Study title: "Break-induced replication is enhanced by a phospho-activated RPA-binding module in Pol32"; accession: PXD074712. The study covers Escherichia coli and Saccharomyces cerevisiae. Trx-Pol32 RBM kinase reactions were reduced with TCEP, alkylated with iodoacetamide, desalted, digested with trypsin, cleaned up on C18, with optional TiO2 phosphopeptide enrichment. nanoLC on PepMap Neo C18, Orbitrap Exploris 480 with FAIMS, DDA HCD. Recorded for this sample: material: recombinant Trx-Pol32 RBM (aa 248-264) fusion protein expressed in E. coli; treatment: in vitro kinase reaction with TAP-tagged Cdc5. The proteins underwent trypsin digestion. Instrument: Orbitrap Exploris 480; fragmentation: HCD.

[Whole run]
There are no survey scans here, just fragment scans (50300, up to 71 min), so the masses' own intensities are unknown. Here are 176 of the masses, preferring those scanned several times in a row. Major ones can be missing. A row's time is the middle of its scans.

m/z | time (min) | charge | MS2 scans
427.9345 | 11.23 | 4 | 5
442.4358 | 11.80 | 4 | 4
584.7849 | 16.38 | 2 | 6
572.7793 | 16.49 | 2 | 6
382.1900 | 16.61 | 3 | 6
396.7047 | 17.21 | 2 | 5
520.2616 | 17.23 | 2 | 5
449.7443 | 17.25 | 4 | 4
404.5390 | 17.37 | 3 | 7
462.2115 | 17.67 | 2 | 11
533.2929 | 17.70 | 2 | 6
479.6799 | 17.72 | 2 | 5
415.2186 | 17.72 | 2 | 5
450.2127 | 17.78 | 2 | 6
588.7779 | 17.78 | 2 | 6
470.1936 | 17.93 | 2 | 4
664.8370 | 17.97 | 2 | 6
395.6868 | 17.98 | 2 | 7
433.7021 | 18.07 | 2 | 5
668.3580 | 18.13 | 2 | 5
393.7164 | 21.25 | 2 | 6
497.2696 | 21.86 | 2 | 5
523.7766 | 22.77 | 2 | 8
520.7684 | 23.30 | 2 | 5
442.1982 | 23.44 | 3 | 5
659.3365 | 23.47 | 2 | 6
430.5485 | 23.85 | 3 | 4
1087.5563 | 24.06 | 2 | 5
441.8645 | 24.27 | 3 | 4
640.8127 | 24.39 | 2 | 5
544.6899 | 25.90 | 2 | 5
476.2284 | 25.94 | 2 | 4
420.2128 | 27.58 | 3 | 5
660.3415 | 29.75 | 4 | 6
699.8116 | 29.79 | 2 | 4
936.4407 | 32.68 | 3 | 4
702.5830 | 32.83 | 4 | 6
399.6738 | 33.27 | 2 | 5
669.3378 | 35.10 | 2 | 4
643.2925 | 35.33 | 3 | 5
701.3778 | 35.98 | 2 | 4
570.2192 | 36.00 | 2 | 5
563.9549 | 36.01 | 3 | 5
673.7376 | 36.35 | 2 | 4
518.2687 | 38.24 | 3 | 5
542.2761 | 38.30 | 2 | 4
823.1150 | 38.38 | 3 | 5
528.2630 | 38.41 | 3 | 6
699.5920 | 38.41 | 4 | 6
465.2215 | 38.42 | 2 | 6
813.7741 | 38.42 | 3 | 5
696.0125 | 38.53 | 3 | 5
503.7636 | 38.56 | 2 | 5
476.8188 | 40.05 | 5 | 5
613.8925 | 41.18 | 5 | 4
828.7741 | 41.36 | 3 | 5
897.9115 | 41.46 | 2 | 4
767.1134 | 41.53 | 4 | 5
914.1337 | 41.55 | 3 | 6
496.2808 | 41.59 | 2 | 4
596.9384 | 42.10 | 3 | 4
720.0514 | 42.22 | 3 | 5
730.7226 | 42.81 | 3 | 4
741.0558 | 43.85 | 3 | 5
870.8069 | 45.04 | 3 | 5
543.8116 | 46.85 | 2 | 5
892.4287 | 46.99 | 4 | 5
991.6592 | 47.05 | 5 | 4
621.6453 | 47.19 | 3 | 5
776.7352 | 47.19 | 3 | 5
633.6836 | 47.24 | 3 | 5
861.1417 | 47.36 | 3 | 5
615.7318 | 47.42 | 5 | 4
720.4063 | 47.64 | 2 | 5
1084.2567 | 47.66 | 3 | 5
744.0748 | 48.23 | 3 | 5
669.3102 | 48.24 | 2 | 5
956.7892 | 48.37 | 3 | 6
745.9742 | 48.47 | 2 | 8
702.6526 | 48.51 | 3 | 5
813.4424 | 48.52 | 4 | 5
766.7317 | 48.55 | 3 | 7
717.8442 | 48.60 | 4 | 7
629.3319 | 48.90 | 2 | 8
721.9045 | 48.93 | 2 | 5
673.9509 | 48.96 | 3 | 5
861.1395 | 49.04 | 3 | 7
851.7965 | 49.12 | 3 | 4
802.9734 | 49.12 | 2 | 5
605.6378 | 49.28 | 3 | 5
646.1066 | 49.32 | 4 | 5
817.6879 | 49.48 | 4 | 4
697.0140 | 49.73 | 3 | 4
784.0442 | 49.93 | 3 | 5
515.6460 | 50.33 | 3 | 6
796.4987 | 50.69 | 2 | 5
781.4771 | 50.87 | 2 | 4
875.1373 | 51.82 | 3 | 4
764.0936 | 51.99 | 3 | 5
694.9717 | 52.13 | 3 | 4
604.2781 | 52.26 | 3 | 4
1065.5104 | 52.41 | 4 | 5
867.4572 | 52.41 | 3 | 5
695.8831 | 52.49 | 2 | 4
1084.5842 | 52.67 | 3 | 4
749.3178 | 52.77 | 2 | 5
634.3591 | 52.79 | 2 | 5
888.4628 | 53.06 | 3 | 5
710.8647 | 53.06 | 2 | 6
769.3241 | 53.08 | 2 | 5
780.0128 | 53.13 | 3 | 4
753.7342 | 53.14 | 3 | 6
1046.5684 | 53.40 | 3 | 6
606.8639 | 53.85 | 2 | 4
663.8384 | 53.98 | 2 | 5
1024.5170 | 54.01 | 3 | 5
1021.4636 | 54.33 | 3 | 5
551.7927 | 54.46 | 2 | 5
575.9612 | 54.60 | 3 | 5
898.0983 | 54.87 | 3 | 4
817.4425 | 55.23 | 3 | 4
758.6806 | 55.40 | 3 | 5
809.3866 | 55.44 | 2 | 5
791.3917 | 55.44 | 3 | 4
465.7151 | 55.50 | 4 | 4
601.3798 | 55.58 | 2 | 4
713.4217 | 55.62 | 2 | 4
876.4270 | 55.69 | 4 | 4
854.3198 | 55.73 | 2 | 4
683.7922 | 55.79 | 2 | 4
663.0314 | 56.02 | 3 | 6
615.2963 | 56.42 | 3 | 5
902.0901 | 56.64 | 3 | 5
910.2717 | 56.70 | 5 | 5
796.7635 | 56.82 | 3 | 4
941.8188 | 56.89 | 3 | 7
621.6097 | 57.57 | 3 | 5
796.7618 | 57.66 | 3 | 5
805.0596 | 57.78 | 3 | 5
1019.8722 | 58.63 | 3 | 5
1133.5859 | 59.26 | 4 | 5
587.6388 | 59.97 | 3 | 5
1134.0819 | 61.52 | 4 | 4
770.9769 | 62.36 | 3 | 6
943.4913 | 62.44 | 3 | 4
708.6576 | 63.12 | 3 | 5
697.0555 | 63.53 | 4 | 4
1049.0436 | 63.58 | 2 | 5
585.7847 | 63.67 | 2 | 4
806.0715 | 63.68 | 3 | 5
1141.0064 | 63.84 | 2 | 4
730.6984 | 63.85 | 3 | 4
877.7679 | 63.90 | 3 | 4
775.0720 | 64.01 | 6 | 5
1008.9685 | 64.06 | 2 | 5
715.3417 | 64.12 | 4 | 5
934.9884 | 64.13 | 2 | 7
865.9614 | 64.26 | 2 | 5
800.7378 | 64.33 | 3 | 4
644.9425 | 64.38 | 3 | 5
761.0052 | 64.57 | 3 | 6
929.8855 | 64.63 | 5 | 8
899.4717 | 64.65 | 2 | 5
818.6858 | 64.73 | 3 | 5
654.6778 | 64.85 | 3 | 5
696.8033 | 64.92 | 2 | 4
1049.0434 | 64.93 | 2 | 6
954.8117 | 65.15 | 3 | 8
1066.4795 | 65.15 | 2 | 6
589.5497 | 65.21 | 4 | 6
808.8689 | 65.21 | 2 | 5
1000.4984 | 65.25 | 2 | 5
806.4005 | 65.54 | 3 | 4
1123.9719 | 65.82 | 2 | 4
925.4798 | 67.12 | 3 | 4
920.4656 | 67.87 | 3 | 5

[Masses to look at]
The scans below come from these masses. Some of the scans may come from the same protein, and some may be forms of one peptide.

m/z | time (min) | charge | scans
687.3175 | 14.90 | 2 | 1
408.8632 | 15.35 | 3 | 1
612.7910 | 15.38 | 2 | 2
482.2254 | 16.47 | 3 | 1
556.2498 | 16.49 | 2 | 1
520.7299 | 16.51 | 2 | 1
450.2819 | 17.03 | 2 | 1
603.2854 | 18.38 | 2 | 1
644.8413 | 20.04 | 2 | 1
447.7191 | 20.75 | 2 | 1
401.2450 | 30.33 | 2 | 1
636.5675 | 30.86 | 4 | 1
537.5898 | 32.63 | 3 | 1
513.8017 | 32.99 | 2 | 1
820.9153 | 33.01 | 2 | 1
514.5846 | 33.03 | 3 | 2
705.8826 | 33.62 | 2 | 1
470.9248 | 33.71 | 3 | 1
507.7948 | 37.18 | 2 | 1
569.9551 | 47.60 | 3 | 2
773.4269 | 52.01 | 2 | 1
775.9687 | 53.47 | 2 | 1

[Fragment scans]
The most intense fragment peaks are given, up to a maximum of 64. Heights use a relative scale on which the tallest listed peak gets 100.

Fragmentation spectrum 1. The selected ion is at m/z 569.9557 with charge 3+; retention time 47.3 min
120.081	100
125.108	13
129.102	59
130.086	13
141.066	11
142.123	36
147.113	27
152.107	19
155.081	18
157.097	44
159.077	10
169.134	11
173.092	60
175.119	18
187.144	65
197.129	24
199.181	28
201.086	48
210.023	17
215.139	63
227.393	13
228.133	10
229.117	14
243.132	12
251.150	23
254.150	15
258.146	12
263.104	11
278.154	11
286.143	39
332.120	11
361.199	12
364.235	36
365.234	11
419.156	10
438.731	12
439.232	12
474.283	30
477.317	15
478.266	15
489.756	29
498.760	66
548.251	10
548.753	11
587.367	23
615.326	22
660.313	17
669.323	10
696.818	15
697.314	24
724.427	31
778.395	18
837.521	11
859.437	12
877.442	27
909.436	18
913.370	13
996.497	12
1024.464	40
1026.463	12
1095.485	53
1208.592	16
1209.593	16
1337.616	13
Best hit: LTGVELADMYHSLMK (prob. 0.99)
From: Enolase 2 (ENO2, P00925, Saccharomyces cerevisiae)
Peaks accounted for:
120.081	100	unknown
125.108	13	unknown
129.102	59	y1-H2O
130.086	13	y1-NH3
141.066	11	unknown
142.123	36	unknown
147.113	27	y1
152.107	19	unknown
155.081	18	unknown
157.097	44	unknown
159.077	10	unknown
169.134	11	unknown
173.092	60	unknown
175.119	18	unknown
187.144	65	a2
197.129	24	b2-H2O
199.181	28	unknown
201.086	48	unknown
210.023	17	unknown
215.139	63	b2
227.393	13	unknown
228.133	10	unknown
229.117	14	unknown
243.132	12	unknown
251.150	23	unknown
254.150	15	b3-H2O
258.146	12	internal TGV
263.104	11	unknown
278.154	11	y2
286.143	39	internal GVE
332.120	11	unknown
361.199	12	unknown
364.235	36	unknown
365.234	11	unknown
419.156	10	unknown
438.731	12	unknown
439.232	12	unknown
474.283	30	unknown
477.317	15	unknown
478.266	15	y4
489.756	29	unknown
498.760	66	unknown
548.251	10	y9 2+
548.753	11	y9 2+ 13C
587.367	23	unknown
615.326	22	y5
660.313	17	y11-H2O 2+
669.323	10	y11 2+
696.818	15	unknown
697.314	24	unknown
724.427	31	unknown
778.395	18	y6
837.521	11	unknown
859.437	12	unknown
877.442	27	unknown
909.436	18	y7
913.370	13	unknown
996.497	12	unknown
1024.464	40	y8
1026.463	12	unknown
1095.485	53	y9
1208.592	16	y10
1209.593	16	y10 13C
1337.616	13	y11

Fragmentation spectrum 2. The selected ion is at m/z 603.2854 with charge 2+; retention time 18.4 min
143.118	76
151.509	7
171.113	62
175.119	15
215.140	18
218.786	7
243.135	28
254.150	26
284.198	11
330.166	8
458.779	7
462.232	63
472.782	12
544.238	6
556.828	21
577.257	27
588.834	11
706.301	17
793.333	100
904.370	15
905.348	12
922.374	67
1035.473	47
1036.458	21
Best hit: AVIESEN[Deamidated]SAER (prob. 0.99)
From: Small ribosomal subunit protein bS1 (rpsA, P0AG69)
Peaks accounted for:
143.118	76	a2
151.509	7	unknown
171.113	62	b2
175.119	15	y1
215.140	18	internal IE-CO
218.786	7	unknown
243.135	28	internal IE
254.150	26	unknown
284.198	11	b3
330.166	8	internal IES
458.779	7	unknown
462.232	63	y4
472.782	12	unknown
544.238	6	unknown
556.828	21	unknown
577.257	27	y5
588.834	11	unknown
706.301	17	y6
793.333	100	y7
904.370	15	y8-H2O
905.348	12	y8-NH3
922.374	67	y8
1035.473	47	unknown
1036.458	21	unknown

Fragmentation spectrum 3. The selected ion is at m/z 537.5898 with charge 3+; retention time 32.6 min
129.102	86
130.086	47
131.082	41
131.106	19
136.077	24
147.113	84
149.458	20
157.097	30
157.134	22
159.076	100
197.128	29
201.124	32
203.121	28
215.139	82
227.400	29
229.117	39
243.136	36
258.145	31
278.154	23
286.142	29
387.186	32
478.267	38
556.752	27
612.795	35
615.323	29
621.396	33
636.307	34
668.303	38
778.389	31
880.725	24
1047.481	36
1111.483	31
Relative to scan 1, this peptide measures about 97.10 Da lighter. Shared peaks include scan 1's y1, y2, y4, y5 and y6. Moved by the same mass: scan 1's y10 to 1111.483 (y9 here).
Best hit: TGVELADM[Oxidation]YHSLMK (prob. 0.99)
From: Enolase 2 (ENO2, P00925, Saccharomyces cerevisiae)
Peaks accounted for:
129.102	86	y1-H2O
130.086	47	y1-NH3
131.082	41	a2
131.106	19	unknown
136.077	24	imm Y
147.113	84	y1
149.458	20	unknown
157.097	30	internal GV
157.134	22	unknown
159.076	100	b2
197.128	29	unknown
201.124	32	internal SL
203.121	28	unknown
215.139	82	unknown
227.400	29	unknown
229.117	39	internal VE
243.136	36	unknown
258.145	31	b3
278.154	23	y2
286.142	29	unknown
387.186	32	b4
478.267	38	y4
556.752	27	unknown
612.795	35	y10 2+
615.323	29	y5
621.396	33	unknown
636.307	34	unknown
668.303	38	y11-H2O 2+
778.389	31	y6
880.725	24	unknown
1047.481	36	unknown
1111.483	31	y9

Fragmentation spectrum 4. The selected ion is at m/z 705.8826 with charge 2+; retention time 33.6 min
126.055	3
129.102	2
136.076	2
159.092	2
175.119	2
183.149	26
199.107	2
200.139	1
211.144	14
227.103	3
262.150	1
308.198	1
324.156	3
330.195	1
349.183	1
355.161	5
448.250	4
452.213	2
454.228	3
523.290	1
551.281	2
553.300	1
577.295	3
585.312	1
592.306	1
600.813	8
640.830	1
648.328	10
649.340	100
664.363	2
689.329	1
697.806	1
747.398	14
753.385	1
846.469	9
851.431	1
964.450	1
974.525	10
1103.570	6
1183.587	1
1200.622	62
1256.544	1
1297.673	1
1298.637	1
Best hit: LPPEQVVAEVSSR (prob. 0.99)
From: Tol-Pal system protein TolR (tolR, P0ABV8)
Peaks accounted for:
126.055	3	unknown
129.102	2	unknown
136.076	2	unknown
159.092	2	unknown
175.119	2	y1
183.149	26	a2
199.107	2	internal PE-CO
200.139	1	unknown
211.144	14	b2
227.103	3	internal PE
262.150	1	y2
308.198	1	b3
324.156	3	internal PPE
330.195	1	unknown
349.183	1	y3
355.161	5	internal PEQ
448.250	4	y4
452.213	2	internal PPEQ
454.228	3	internal PEQV
523.290	1	unknown
551.281	2	internal PPEQV
553.300	1	internal PEQVV
577.295	3	y5
585.312	1	unknown
592.306	1	y11-NH3 2+
600.813	8	y11 2+
640.830	1	y12-NH3 2+
648.328	10	y6
649.340	100	y12 2+
664.363	2	b6
689.329	1	unknown
697.806	1	unknown
747.398	14	y7
753.385	1	unknown
846.469	9	y8
851.431	1	unknown
964.450	1	unknown
974.525	10	y9
1103.570	6	y10
1183.587	1	y11-NH3
1200.622	62	y11
1256.544	1	unknown
1297.673	1	y12
1298.637	1	unknown

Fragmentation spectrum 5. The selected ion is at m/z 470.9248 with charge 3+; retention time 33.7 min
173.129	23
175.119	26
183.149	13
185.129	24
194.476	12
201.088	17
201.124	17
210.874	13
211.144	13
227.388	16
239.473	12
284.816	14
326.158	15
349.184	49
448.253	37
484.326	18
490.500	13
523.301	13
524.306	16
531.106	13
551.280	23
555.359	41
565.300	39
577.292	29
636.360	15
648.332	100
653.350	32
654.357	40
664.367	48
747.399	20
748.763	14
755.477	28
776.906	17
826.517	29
Same neutral mass as scan 4, in a different charge state and at about the same time. Shared peaks include scan 4's b2, b6, y1, y3, y4, y5, y6 and y7.
Best hit: LPPEQVVAEVSSR (prob. 0.99)
From: Tol-Pal system protein TolR (tolR, P0ABV8)
Peaks accounted for:
173.129	23	unknown
175.119	26	y1
183.149	13	a2
185.129	24	unknown
194.476	12	unknown
201.088	17	internal AE
201.124	17	unknown
210.874	13	unknown
211.144	13	b2
227.388	16	unknown
239.473	12	unknown
284.816	14	unknown
326.158	15	unknown
349.184	49	y3
448.253	37	y4
484.326	18	unknown
490.500	13	unknown
523.301	13	unknown
524.306	16	unknown
531.106	13	unknown
551.280	23	internal PPEQV
555.359	41	unknown
565.300	39	b5
577.292	29	y5
636.360	15	unknown
648.332	100	y6
653.350	32	unknown
654.357	40	unknown
664.367	48	b6
747.399	20	y7
748.763	14	unknown
755.477	28	unknown
776.906	17	unknown
826.517	29	unknown

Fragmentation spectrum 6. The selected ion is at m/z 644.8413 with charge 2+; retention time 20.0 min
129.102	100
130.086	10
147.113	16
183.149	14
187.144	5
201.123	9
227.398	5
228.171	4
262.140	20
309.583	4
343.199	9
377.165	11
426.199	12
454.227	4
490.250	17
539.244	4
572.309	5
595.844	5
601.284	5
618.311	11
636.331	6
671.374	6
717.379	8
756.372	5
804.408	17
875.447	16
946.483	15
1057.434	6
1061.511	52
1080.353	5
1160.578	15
Best hit: KVDAASVQLDDK (prob. 0.99)
From: Uncharacterized protein YgiM (ygiM, P0ADU0)
Peaks accounted for:
129.102	100	y1-H2O
130.086	10	y1-NH3
147.113	16	y1
183.149	14	unknown
187.144	5	unknown
201.123	9	unknown
227.398	5	unknown
228.171	4	b2
262.140	20	y2
309.583	4	unknown
343.199	9	b3
377.165	11	y3
426.199	12	unknown
454.227	4	unknown
490.250	17	y4
539.244	4	unknown
572.309	5	b6
595.844	5	unknown
601.284	5	y5-NH3
618.311	11	y5
636.331	6	prec-NH3 2+
671.374	6	b7
717.379	8	y6
756.372	5	unknown
804.408	17	y7
875.447	16	y8
946.483	15	y9
1057.434	6	unknown
1061.511	52	y10
1080.353	5	unknown
1160.578	15	y11

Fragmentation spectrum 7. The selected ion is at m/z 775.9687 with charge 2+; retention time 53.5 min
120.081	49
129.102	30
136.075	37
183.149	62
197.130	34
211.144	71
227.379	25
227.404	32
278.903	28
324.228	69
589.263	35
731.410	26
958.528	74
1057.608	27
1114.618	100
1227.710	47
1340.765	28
Best hit: LPIIGVGGIDSVIAAR (prob. 0.90)
From: Dihydroorotate dehydrogenase (quinone) (pyrD, P0A7E2)
Peaks accounted for:
120.081	49	unknown
129.102	30	unknown
136.075	37	unknown
183.149	62	a2
197.130	34	unknown
211.144	71	b2
227.379	25	unknown
227.404	32	unknown
278.903	28	unknown
324.228	69	b3
589.263	35	unknown
731.410	26	y7
958.528	74	y10
1057.608	27	y11
1114.618	100	y12
1227.710	47	y13
1340.765	28	y14

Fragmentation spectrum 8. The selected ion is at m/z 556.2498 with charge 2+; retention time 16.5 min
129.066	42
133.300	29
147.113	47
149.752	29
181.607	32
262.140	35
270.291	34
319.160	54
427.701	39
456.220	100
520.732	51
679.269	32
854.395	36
Best hit: AGENFHHGDK (prob. 0.99)
From: Enolase 2 (ENO2, P00925, Saccharomyces cerevisiae) (or a close relative)
Peaks accounted for:
129.066	42	b2
133.300	29	unknown
147.113	47	y1
149.752	29	unknown
181.607	32	unknown
262.140	35	y2
270.291	34	unknown
319.160	54	y3
427.701	39	y7 2+
456.220	100	y4
520.732	51	y9 2+
679.269	32	unknown
854.395	36	y7

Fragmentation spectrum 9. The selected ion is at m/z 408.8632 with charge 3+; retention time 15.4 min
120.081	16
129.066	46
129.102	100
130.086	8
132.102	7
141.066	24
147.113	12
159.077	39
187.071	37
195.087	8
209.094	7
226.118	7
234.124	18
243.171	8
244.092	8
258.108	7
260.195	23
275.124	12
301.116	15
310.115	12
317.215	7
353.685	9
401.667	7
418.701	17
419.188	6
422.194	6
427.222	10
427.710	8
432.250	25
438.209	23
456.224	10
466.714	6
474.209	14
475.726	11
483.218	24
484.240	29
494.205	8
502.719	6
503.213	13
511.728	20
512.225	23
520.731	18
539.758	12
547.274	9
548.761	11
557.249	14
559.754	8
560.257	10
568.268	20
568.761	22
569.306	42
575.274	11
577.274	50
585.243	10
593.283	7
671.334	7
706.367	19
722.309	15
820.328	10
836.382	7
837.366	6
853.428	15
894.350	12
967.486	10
Against scan 8, the neutral mass is about 113.08 Da heavier. The peaks in common include that scan's b2. Shifted by that mass, divided by the ion's charge: scan 8's y1 to 260.195 (y2 here), y3 to 432.250 (y4 here), y4 to 569.306 (y5 here), y7 to 967.486 (y8 here), y7 2+ to 484.240 (y8 2+ here).
Best hit: AGENFHHGDKL (prob. 0.99)
From: Enolase 2 (ENO2, P00925, Saccharomyces cerevisiae) (or a close relative)
Peaks accounted for:
120.081	16	imm F
129.066	46	b2
129.102	100	unknown
130.086	8	unknown
132.102	7	y1
141.066	24	unknown
147.113	12	unknown
159.077	39	unknown
187.071	37	unknown
195.087	8	unknown
209.094	7	unknown
226.118	7	unknown
234.124	18	unknown
243.171	8	y2-NH3
244.092	8	unknown
258.108	7	b3
260.195	23	y2
275.124	12	unknown
301.116	15	internal GEN
310.115	12	internal HGD
317.215	7	unknown
353.685	9	y6 2+
401.667	7	unknown
418.701	17	y7-NH3 2+
419.188	6	unknown
422.194	6	internal FHH
427.222	10	y7 2+
427.710	8	unknown
432.250	25	y4
438.209	23	internal HGDK
456.224	10	unknown
466.714	6	unknown
474.209	14	unknown
475.726	11	y8-NH3 2+
483.218	24	unknown
484.240	29	y8 2+
494.205	8	unknown
502.719	6	unknown
503.213	13	unknown
511.728	20	unknown
512.225	23	unknown
520.731	18	unknown
539.758	12	y9-H2O 2+
547.274	9	unknown
548.761	11	y9 2+
557.249	14	unknown
559.754	8	unknown
560.257	10	unknown
568.268	20	y10-H2O 2+
568.761	22	y10-NH3 2+
569.306	42	y5
575.274	11	unknown
577.274	50	y10 2+
585.243	10	unknown
593.283	7	unknown
671.334	7	unknown
706.367	19	y6
722.309	15	unknown
820.328	10	unknown
836.382	7	unknown
837.366	6	unknown
853.428	15	y7
894.350	12	unknown
967.486	10	y8

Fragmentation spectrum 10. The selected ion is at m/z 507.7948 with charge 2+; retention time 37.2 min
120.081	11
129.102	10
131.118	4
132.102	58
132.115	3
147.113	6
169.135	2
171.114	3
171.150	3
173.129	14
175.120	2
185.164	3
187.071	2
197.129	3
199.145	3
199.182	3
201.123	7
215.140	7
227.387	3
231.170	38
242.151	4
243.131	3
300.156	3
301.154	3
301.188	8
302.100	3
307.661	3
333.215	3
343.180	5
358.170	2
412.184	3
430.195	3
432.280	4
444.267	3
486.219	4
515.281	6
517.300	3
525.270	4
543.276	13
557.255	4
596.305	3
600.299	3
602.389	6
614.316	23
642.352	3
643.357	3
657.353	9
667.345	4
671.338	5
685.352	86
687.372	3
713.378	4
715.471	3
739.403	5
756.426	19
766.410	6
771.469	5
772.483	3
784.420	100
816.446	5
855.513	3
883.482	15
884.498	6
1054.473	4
Best hit: KGDEIAAVVL (prob. 0.99)
From: Small ribosomal subunit protein bS1 (rpsA, P0AG69)
Peaks accounted for:
120.081	11	unknown
129.102	10	unknown
131.118	4	unknown
132.102	58	y1
132.115	3	unknown
147.113	6	unknown
169.135	2	unknown
171.114	3	internal AV
171.150	3	internal VV-CO
173.129	14	unknown
175.120	2	unknown
185.164	3	unknown
187.071	2	unknown
197.129	3	unknown
199.145	3	internal VV
199.182	3	unknown
201.123	7	unknown
215.140	7	unknown
227.387	3	unknown
231.170	38	y2
242.151	4	internal AAV
243.131	3	unknown
300.156	3	unknown
301.154	3	b3
301.188	8	unknown
302.100	3	internal GDE
307.661	3	b6 2+
333.215	3	unknown
343.180	5	b7 2+
358.170	2	unknown
412.184	3	b4-H2O
430.195	3	b4
432.280	4	unknown
444.267	3	unknown
486.219	4	unknown
515.281	6	a5
517.300	3	unknown
525.270	4	b5-H2O
543.276	13	b5
557.255	4	unknown
596.305	3	b6-H2O
600.299	3	unknown
602.389	6	unknown
614.316	23	b6
642.352	3	unknown
643.357	3	unknown
657.353	9	a7
667.345	4	b7-H2O
671.338	5	unknown
685.352	86	b7
687.372	3	unknown
713.378	4	unknown
715.471	3	unknown
739.403	5	unknown
756.426	19	a8
766.410	6	b8-H2O
771.469	5	unknown
772.483	3	unknown
784.420	100	b8
816.446	5	unknown
855.513	3	unknown
883.482	15	b9
884.498	6	unknown
1054.473	4	unknown

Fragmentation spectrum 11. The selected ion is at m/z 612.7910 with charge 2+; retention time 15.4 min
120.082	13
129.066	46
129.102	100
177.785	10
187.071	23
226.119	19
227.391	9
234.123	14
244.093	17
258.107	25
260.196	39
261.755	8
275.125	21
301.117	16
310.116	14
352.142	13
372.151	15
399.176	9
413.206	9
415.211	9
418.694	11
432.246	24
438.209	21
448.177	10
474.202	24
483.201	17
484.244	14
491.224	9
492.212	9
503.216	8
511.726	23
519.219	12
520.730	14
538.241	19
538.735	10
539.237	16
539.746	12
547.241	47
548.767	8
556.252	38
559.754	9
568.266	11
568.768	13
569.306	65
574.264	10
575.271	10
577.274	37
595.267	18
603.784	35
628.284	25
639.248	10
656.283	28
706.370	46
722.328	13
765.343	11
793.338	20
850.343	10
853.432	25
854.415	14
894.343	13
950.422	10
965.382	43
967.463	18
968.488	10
The same neutral mass as scan 9, in a different charge state and at about the same time. Shared peaks include scan 9's y2, y4, y5, y6, y7, y8 2+, y9 2+ and y10 2+.
Best hit: AGENFHHGDKL (prob. 0.99)
From: Enolase 2 (ENO2, P00925, Saccharomyces cerevisiae) (or a close relative)
Peaks accounted for:
120.082	13	imm F
129.066	46	b2
129.102	100	unknown
177.785	10	unknown
187.071	23	internal GE
226.119	19	unknown
227.391	9	unknown
234.123	14	unknown
244.093	17	internal EN
258.107	25	b3
260.196	39	y2
261.755	8	unknown
275.125	21	internal HH
301.117	16	unknown
310.116	14	internal HGD
352.142	13	unknown
372.151	15	b4
399.176	9	internal NFH
413.206	9	unknown
415.211	9	y4-NH3
418.694	11	unknown
432.246	24	y4
438.209	21	internal HGDK
448.177	10	unknown
474.202	24	unknown
483.201	17	b9 2+
484.244	14	y8 2+
491.224	9	a5
492.212	9	unknown
503.216	8	unknown
511.726	23	unknown
519.219	12	b5
520.730	14	unknown
538.241	19	b10-H2O 2+
538.735	10	b10-NH3 2+
539.237	16	unknown
539.746	12	y9-H2O 2+
547.241	47	b10 2+
548.767	8	y9 2+
556.252	38	unknown
559.754	9	unknown
568.266	11	y10-H2O 2+
568.768	13	y10-NH3 2+
569.306	65	y5
574.264	10	unknown
575.271	10	unknown
577.274	37	y10 2+
595.267	18	unknown
603.784	35	prec-H2O 2+
628.284	25	a6
639.248	10	b6-NH3
656.283	28	b6
706.370	46	y6
722.328	13	unknown
765.343	11	a7
793.338	20	b7
850.343	10	b8
853.432	25	y7
854.415	14	unknown
894.343	13	unknown
950.422	10	unknown
965.382	43	b9
967.463	18	y8
968.488	10	unknown

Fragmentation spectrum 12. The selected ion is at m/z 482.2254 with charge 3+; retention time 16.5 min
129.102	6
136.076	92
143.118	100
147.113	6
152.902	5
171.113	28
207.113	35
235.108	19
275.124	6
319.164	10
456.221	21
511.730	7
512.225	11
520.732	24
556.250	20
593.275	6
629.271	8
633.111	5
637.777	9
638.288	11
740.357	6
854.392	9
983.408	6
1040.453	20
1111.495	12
Against scan 8, the neutral mass is about 333.17 Da heavier. Recurring here: scan 8's y1, y3, y4, y7 and y9 2+.
Best hit: AVYAGENFHHGDK (prob. 0.99)
From: Enolase 2 (ENO2, P00925, Saccharomyces cerevisiae)
Peaks accounted for:
129.102	6	y1-H2O
136.076	92	imm Y
143.118	100	a2
147.113	6	y1
152.902	5	unknown
171.113	28	b2
207.113	35	internal YA-CO
235.108	19	internal YA
275.124	6	internal HH
319.164	10	y3
456.221	21	y4
511.730	7	y9-H2O 2+
512.225	11	unknown
520.732	24	y9 2+
556.250	20	y10 2+
593.275	6	y5
629.271	8	y11-NH3 2+
633.111	5	unknown
637.777	9	y11 2+
638.288	11	unknown
740.357	6	unknown
854.392	9	y7
983.408	6	unknown
1040.453	20	y9
1111.495	12	y10

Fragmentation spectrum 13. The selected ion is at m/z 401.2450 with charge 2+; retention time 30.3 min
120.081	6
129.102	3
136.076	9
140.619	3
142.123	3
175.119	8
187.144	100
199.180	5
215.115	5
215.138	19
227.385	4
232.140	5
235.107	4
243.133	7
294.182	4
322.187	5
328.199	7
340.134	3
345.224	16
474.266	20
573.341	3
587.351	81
Best hit: TILELGR (prob. 0.99)
From: Adenosine deaminase (add, P22333)
Peaks accounted for:
120.081	6	unknown
129.102	3	unknown
136.076	9	unknown
140.619	3	unknown
142.123	3	unknown
175.119	8	y1
187.144	100	a2
199.180	5	unknown
215.115	5	y2-NH3
215.138	19	b2
227.385	4	unknown
232.140	5	y2
235.107	4	unknown
243.133	7	internal LE
294.182	4	y5 2+
322.187	5	unknown
328.199	7	y3-NH3
340.134	3	unknown
345.224	16	y3
474.266	20	y4
573.341	3	unknown
587.351	81	y5

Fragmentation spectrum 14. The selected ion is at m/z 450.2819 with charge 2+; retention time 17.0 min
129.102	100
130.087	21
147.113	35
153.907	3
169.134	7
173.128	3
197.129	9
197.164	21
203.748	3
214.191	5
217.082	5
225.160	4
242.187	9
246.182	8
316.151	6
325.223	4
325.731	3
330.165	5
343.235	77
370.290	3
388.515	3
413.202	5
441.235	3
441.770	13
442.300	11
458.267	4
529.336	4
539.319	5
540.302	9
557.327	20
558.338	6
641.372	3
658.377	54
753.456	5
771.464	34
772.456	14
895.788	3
Best hit: KISEVPVK (prob. 0.99)
From: Ribosome rescue factor SmrB (smrB, P0A8B2)
Peaks accounted for:
129.102	100	y1-H2O
130.087	21	y1-NH3
147.113	35	y1
153.907	3	unknown
169.134	7	internal VP-CO
173.128	3	unknown
197.129	9	internal VP
197.164	21	unknown
203.748	3	unknown
214.191	5	a2
217.082	5	internal SE
225.160	4	b2-NH3
242.187	9	b2
246.182	8	y2
316.151	6	internal SEV
325.223	4	y3-H2O
325.731	3	unknown
330.165	5	internal ISE
343.235	77	y3
370.290	3	unknown
388.515	3	unknown
413.202	5	internal SEVP
441.235	3	b4-NH3
441.770	13	prec-NH3 2+
442.300	11	y4
458.267	4	b4
529.336	4	a5
539.319	5	b5-H2O
540.302	9	b5-NH3
557.327	20	b5
558.338	6	unknown
641.372	3	unknown
658.377	54	y6
753.456	5	b7
771.464	34	y7
772.456	14	unknown
895.788	3	unknown

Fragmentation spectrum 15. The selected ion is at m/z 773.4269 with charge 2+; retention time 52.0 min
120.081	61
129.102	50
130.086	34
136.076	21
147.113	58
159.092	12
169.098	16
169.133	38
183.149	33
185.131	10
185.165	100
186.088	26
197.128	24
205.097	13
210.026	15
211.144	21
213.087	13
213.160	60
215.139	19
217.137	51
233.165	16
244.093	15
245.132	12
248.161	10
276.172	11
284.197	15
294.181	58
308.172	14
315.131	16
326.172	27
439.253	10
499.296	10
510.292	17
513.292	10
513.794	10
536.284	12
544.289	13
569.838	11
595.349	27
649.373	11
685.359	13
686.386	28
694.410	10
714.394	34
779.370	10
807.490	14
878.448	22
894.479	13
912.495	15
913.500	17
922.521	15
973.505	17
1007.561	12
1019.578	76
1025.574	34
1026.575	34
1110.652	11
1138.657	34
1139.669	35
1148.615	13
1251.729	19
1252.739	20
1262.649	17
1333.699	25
Best hit: VIANEPDLVSFLTK (prob. 0.99)
From: Adenosine deaminase (add, P22333)
Peaks accounted for:
120.081	61	imm F
129.102	50	y1-H2O
130.086	34	y1-NH3
136.076	21	unknown
147.113	58	y1
159.092	12	unknown
169.098	16	unknown
169.133	38	unknown
183.149	33	unknown
185.131	10	unknown
185.165	100	a2
186.088	26	unknown
197.128	24	unknown
205.097	13	unknown
210.026	15	unknown
211.144	21	unknown
213.087	13	unknown
213.160	60	b2
215.139	19	unknown
217.137	51	unknown
233.165	16	unknown
244.093	15	unknown
245.132	12	unknown
248.161	10	y2
276.172	11	unknown
284.197	15	b3
294.181	58	unknown
308.172	14	unknown
315.131	16	internal ANE
326.172	27	internal PDL
439.253	10	unknown
499.296	10	unknown
510.292	17	y9 2+
513.292	10	unknown
513.794	10	unknown
536.284	12	unknown
544.289	13	unknown
569.838	11	unknown
595.349	27	y5
649.373	11	unknown
685.359	13	unknown
686.386	28	unknown
694.410	10	y6
714.394	34	unknown
779.370	10	unknown
807.490	14	y7
878.448	22	unknown
894.479	13	unknown
912.495	15	unknown
913.500	17	unknown
922.521	15	y8
973.505	17	unknown
1007.561	12	unknown
1019.578	76	y9
1025.574	34	unknown
1026.575	34	unknown
1110.652	11	unknown
1138.657	34	unknown
1139.669	35	unknown
1148.615	13	y10
1251.729	19	unknown
1252.739	20	unknown
1262.649	17	y11
1333.699	25	y12

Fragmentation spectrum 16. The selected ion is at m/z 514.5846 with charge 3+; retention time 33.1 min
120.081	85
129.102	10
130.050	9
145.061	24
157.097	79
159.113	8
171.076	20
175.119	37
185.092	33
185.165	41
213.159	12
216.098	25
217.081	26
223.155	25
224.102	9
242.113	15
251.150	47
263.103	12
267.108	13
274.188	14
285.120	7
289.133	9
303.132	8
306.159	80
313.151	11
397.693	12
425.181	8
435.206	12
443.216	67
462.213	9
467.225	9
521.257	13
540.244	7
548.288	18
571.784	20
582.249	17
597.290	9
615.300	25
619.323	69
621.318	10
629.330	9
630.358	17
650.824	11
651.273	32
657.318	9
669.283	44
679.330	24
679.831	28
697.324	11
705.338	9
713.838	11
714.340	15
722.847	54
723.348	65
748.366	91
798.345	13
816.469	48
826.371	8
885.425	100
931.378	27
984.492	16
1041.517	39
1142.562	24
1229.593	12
Best hit: PSGASTGVHEALEMR (prob. 0.99)
From: Enolase 2 (ENO2, P00925, Saccharomyces cerevisiae) (or a close relative)
Peaks accounted for:
120.081	85	unknown
129.102	10	unknown
130.050	9	unknown
145.061	24	internal SG
157.097	79	a2
159.113	8	unknown
171.076	20	unknown
175.119	37	y1
185.092	33	b2
185.165	41	unknown
213.159	12	unknown
216.098	25	internal SGA
217.081	26	unknown
223.155	25	unknown
224.102	9	b3-H2O
242.113	15	b3
251.150	47	unknown
263.103	12	unknown
267.108	13	internal HE
274.188	14	unknown
285.120	7	unknown
289.133	9	y2-NH3
303.132	8	internal SGAS
306.159	80	y2
313.151	11	b4
397.693	12	b9 2+
425.181	8	unknown
435.206	12	y3
443.216	67	y7 2+
462.213	9	b10 2+
467.225	9	unknown
521.257	13	y9 2+
540.244	7	b7-H2O
548.288	18	y4
571.784	20	y10 2+
582.249	17	unknown
597.290	9	unknown
615.300	25	y11 2+
619.323	69	y5
621.318	10	unknown
629.330	9	a8
630.358	17	unknown
650.824	11	y12 2+
651.273	32	unknown
657.318	9	b8
669.283	44	unknown
679.330	24	y13 2+
679.831	28	y13 2+ 13C
697.324	11	unknown
705.338	9	unknown
713.838	11	y14-H2O 2+
714.340	15	y14-H2O 2+ 13C
722.847	54	y14 2+
723.348	65	y14 2+ 13C
748.366	91	y6
798.345	13	unknown
816.469	48	unknown
826.371	8	unknown
885.425	100	y7
931.378	27	unknown
984.492	16	y8
1041.517	39	y9
1142.562	24	y10
1229.593	12	y11

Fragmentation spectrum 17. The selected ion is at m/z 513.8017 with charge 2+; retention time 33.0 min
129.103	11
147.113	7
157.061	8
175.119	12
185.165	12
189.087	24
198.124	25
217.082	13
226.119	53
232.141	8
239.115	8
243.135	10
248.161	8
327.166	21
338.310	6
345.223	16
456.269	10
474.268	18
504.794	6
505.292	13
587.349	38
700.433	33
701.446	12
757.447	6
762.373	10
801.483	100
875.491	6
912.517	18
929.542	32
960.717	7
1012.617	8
Against scan 13, the neutral mass is about 225.11 Da heavier. The peaks in common include scan 13's y1, y2, y3, y4 and y5.
Best hit: PQTILELGR (prob. 0.99)
From: Adenosine deaminase (add, P22333)
Peaks accounted for:
129.103	11	unknown
147.113	7	unknown
157.061	8	unknown
175.119	12	y1
185.165	12	unknown
189.087	24	unknown
198.124	25	a2
217.082	13	unknown
226.119	53	b2
232.141	8	y2
239.115	8	unknown
243.135	10	internal LE
248.161	8	unknown
327.166	21	b3
338.310	6	unknown
345.223	16	y3
456.269	10	y8-H2O 2+
474.268	18	y4
504.794	6	prec-H2O 2+
505.292	13	prec-NH3 2+
587.349	38	y5
700.433	33	y6
701.446	12	unknown
757.447	6	unknown
762.373	10	unknown
801.483	100	y7
875.491	6	unknown
912.517	18	y8-NH3
929.542	32	y8
960.717	7	unknown
1012.617	8	unknown

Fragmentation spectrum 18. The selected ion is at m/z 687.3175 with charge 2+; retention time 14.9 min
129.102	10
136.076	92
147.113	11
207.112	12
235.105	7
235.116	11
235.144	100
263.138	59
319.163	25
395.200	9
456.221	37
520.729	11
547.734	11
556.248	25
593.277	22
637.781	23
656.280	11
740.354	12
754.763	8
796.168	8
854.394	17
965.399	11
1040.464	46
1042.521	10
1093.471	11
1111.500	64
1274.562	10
Relative to scan 12, this peptide measures about 71.03 Da lighter. The peaks in common include that scan's y4, y5, y7, y9, y9 2+, y10, y10 2+ and y11 2+.
Best hit: VYAGENFHHGDK (prob. 0.99)
From: Enolase 2 (ENO2, P00925, Saccharomyces cerevisiae)
Peaks accounted for:
129.102	10	y1-H2O
136.076	92	imm Y
147.113	11	y1
207.112	12	unknown
235.105	7	unknown
235.116	11	unknown
235.144	100	a2
263.138	59	b2
319.163	25	y3
395.200	9	unknown
456.221	37	y4
520.729	11	y9 2+
547.734	11	b10-H2O 2+
556.248	25	y10 2+
593.277	22	y5
637.781	23	y11 2+
656.280	11	unknown
740.354	12	y6
754.763	8	unknown
796.168	8	unknown
854.394	17	y7
965.399	11	unknown
1040.464	46	y9
1042.521	10	unknown
1093.471	11	y10-H2O
1111.500	64	y10
1274.562	10	y11

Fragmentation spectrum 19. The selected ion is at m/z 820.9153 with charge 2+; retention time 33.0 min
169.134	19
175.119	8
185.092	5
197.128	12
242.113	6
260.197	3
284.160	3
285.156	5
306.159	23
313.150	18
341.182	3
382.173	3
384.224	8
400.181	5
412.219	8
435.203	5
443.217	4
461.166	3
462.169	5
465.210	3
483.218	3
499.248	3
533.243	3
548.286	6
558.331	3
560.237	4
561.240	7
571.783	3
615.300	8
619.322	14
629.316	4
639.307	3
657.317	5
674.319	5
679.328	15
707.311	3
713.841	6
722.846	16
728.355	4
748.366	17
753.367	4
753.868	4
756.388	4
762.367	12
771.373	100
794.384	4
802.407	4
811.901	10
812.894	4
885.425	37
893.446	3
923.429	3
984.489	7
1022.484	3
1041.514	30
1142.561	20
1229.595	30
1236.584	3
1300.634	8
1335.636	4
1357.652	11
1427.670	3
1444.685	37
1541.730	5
Relative to scan 16, the neutral mass is about 99.08 Da heavier. Recurring here: that scan's y8, y9, y10, y10 2+, y11, y11 2+, y13 2+ and y14 2+. Shifted by that mass: scan 16's b8 to 756.388 (b9 here).
Best hit: VPSGASTGVHEALEMR (prob. 0.90)
From: Enolase 2 (ENO2, P00925, Saccharomyces cerevisiae) (or a close relative)
Peaks accounted for:
169.134	19	a2
175.119	8	y1
185.092	5	internal PS
197.128	12	b2
242.113	6	internal PSG
260.197	3	unknown
284.160	3	b3
285.156	5	unknown
306.159	23	y2
313.150	18	internal PSGA
341.182	3	b4
382.173	3	unknown
384.224	8	a5
400.181	5	internal PSGAS
412.219	8	b5
435.203	5	y3
443.217	4	internal EALE
461.166	3	unknown
462.169	5	unknown
465.210	3	unknown
483.218	3	unknown
499.248	3	b6
533.243	3	unknown
548.286	6	y4
558.331	3	unknown
560.237	4	unknown
561.240	7	unknown
571.783	3	y10 2+
615.300	8	y11 2+
619.322	14	y5
629.316	4	unknown
639.307	3	b8-H2O
657.317	5	b8
674.319	5	unknown
679.328	15	y13 2+
707.311	3	unknown
713.841	6	y14-H2O 2+
722.846	16	y14 2+
728.355	4	unknown
748.366	17	y6
753.367	4	unknown
753.868	4	unknown
756.388	4	b9
762.367	12	y15-H2O 2+
771.373	100	y15 2+
794.384	4	unknown
802.407	4	unknown
811.901	10	prec-H2O 2+
812.894	4	unknown
885.425	37	y7
893.446	3	b10
923.429	3	unknown
984.489	7	y8
1022.484	3	b11
1041.514	30	y9
1142.561	20	y10
1229.595	30	y11
1236.584	3	unknown
1300.634	8	y12
1335.636	4	unknown
1357.652	11	y13
1427.670	3	y14-NH3
1444.685	37	y14
1541.730	5	y15

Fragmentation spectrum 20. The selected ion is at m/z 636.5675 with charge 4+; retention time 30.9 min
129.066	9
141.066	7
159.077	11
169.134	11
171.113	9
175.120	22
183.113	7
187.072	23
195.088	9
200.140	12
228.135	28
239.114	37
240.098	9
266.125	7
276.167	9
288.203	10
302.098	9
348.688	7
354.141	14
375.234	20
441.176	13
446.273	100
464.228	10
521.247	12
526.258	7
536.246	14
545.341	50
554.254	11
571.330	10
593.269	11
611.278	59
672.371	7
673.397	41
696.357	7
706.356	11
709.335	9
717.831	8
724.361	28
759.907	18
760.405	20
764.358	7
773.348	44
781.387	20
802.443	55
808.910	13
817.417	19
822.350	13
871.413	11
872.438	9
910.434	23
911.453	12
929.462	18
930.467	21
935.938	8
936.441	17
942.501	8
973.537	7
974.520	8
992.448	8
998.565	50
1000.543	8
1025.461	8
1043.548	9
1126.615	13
Best hit: THDSIGLGEDGPTHQPVEQVASLR (prob. 0.99)
From: Transketolase 1 (tktA, P27302)
Peaks accounted for:
129.066	9	unknown
141.066	7	internal AS-H2O
159.077	11	internal AS
169.134	11	unknown
171.113	9	internal IG
175.120	22	y1
183.113	7	unknown
187.072	23	internal GE
195.088	9	unknown
200.140	12	internal QV-CO
228.135	28	internal QV
239.114	37	b2
240.098	9	unknown
266.125	7	internal HQ
276.167	9	unknown
288.203	10	y2
302.098	9	internal GED
348.688	7	unknown
354.141	14	b3
375.234	20	y3
441.176	13	b4
446.273	100	y4
464.228	10	internal PTHQ
521.247	12	unknown
526.258	7	unknown
536.246	14	b5-H2O
545.341	50	y5
554.254	11	b5
571.330	10	unknown
593.269	11	b6-H2O
611.278	59	b6
672.371	7	unknown
673.397	41	y6
696.357	7	unknown
706.356	11	b7-H2O
709.335	9	unknown
717.831	8	unknown
724.361	28	b7
759.907	18	y14 2+
760.405	20	y14 2+ 13C
764.358	7	b15-H2O 2+
773.348	44	b15 2+
781.387	20	b8
802.443	55	y7
808.910	13	y15-NH3 2+
817.417	19	y15 2+
822.350	13	unknown
871.413	11	b17 2+
872.438	9	unknown
910.434	23	b9
911.453	12	unknown
929.462	18	unknown
930.467	21	unknown
935.938	8	b18 2+
936.441	17	unknown
942.501	8	unknown
973.537	7	unknown
974.520	8	unknown
992.448	8	unknown
998.565	50	y9
1000.543	8	unknown
1025.461	8	b10
1043.548	9	y20-NH3 2+
1126.615	13	y10

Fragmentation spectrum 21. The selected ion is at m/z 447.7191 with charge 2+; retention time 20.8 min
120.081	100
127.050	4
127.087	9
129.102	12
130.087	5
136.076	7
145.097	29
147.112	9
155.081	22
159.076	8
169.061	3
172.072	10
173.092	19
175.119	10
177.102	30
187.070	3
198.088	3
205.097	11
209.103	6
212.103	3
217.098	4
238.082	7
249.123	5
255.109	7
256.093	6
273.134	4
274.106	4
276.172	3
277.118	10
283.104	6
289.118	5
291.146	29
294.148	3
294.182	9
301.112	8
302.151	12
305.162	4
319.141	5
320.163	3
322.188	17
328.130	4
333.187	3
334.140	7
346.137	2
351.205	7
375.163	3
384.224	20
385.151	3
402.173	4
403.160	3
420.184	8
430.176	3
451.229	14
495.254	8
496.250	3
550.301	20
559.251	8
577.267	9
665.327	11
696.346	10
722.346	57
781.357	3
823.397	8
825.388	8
Best hit: ATGDVEFR (prob. 0.99)
From: ATP-dependent lipid A-core flippase (msbA, P60753)
Peaks accounted for:
120.081	100	imm F
127.050	4	unknown
127.087	9	unknown
129.102	12	unknown
130.087	5	unknown
136.076	7	unknown
145.097	29	a2
147.112	9	unknown
155.081	22	b2-H2O
159.076	8	internal TG
169.061	3	unknown
172.072	10	unknown
173.092	19	b2
175.119	10	y1
177.102	30	unknown
187.070	3	unknown
198.088	3	unknown
205.097	11	unknown
209.103	6	unknown
212.103	3	b3-H2O
217.098	4	unknown
238.082	7	unknown
249.123	5	internal EF-CO
255.109	7	unknown
256.093	6	unknown
273.134	4	unknown
274.106	4	unknown
276.172	3	unknown
277.118	10	internal EF
283.104	6	unknown
289.118	5	unknown
291.146	29	unknown
294.148	3	unknown
294.182	9	unknown
301.112	8	unknown
302.151	12	unknown
305.162	4	y2-NH3
319.141	5	unknown
320.163	3	unknown
322.188	17	y2
328.130	4	unknown
333.187	3	unknown
334.140	7	unknown
346.137	2	unknown
351.205	7	unknown
375.163	3	unknown
384.224	20	unknown
385.151	3	unknown
402.173	4	unknown
403.160	3	unknown
420.184	8	unknown
430.176	3	unknown
451.229	14	y3
495.254	8	unknown
496.250	3	unknown
550.301	20	y4
559.251	8	unknown
577.267	9	unknown
665.327	11	y5
696.346	10	unknown
722.346	57	y6
781.357	3	unknown
823.397	8	y7
825.388	8	unknown

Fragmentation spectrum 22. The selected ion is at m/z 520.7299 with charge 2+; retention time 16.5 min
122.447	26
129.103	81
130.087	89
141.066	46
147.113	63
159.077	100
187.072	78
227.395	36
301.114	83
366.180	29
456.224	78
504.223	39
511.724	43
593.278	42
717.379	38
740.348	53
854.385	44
Relative to scan 8, the neutral mass is about 71.04 Da lighter. Shared peaks include scan 8's y1, y4 and y7.
Best hit: GENFHHGDK (prob. 0.99)
From: Enolase 2 (ENO2, P00925, Saccharomyces cerevisiae) (or a close relative)
Peaks accounted for:
122.447	26	unknown
129.103	81	y1-H2O
130.087	89	y1-NH3
141.066	46	unknown
147.113	63	y1
159.077	100	a2
187.072	78	b2
227.395	36	unknown
301.114	83	b3
366.180	29	unknown
456.224	78	y4
504.223	39	unknown
511.724	43	prec-H2O 2+
593.278	42	y5
717.379	38	unknown
740.348	53	y6
854.385	44	y7

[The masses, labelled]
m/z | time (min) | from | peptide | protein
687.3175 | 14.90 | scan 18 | VYAGENFHHGDK | ENO2
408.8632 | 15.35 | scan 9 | AGENFHHGDKL | ENO2 (or a close relative)
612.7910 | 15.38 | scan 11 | AGENFHHGDKL | ENO2 (or a close relative)
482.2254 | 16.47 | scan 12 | AVYAGENFHHGDK | ENO2
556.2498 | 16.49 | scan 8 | AGENFHHGDK | ENO2 (or a close relative)
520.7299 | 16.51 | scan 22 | GENFHHGDK | ENO2 (or a close relative)
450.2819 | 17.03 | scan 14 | KISEVPVK | smrB
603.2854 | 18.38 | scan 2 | AVIESEN[Deamidated]SAER | rpsA
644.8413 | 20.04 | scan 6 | KVDAASVQLDDK | ygiM
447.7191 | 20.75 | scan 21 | ATGDVEFR | msbA
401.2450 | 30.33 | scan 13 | TILELGR | add
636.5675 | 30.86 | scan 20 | THDSIGLGEDGPTHQPVEQVASLR | tktA
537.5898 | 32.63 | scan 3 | TGVELADM[Oxidation]YHSLMK | ENO2
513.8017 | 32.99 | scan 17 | PQTILELGR | add
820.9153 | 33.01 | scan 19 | VPSGASTGVHEALEMR | ENO2 (or a close relative)
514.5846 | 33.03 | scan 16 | PSGASTGVHEALEMR | ENO2 (or a close relative)
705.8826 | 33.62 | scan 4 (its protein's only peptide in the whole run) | LPPEQVVAEVSSR | tolR (rests on one peptide)
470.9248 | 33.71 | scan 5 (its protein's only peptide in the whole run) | LPPEQVVAEVSSR | tolR (rests on one peptide)
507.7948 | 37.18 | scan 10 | KGDEIAAVVL | rpsA
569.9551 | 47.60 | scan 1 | LTGVELADMYHSLMK | ENO2
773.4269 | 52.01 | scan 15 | VIANEPDLVSFLTK | add
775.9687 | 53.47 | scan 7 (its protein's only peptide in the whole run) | LPIIGVGGIDSVIAAR | pyrD (rests on one peptide)

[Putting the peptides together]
- Scans 1, 3, 8, 9, 11, 12, 16, 18, 19 and 22: 9 peptides of Enolase 2 (ENO2, P00925, Saccharomyces cerevisiae). These scans cover residues 35-50, 274-288 and 424-437 of its 437 residues. 5 of the peptides could also come from a close relative.
- Scans 2 and 10: 2 peptides of Small ribosomal subunit protein bS1 (rpsA, P0AG69). These scans cover residues 172-182 and 411-420 of its 557 residues.
- Scans 13, 15 and 17: 3 peptides of Adenosine deaminase (add, P22333). These scans cover residues 21-29 and 49-62 of its 333 residues.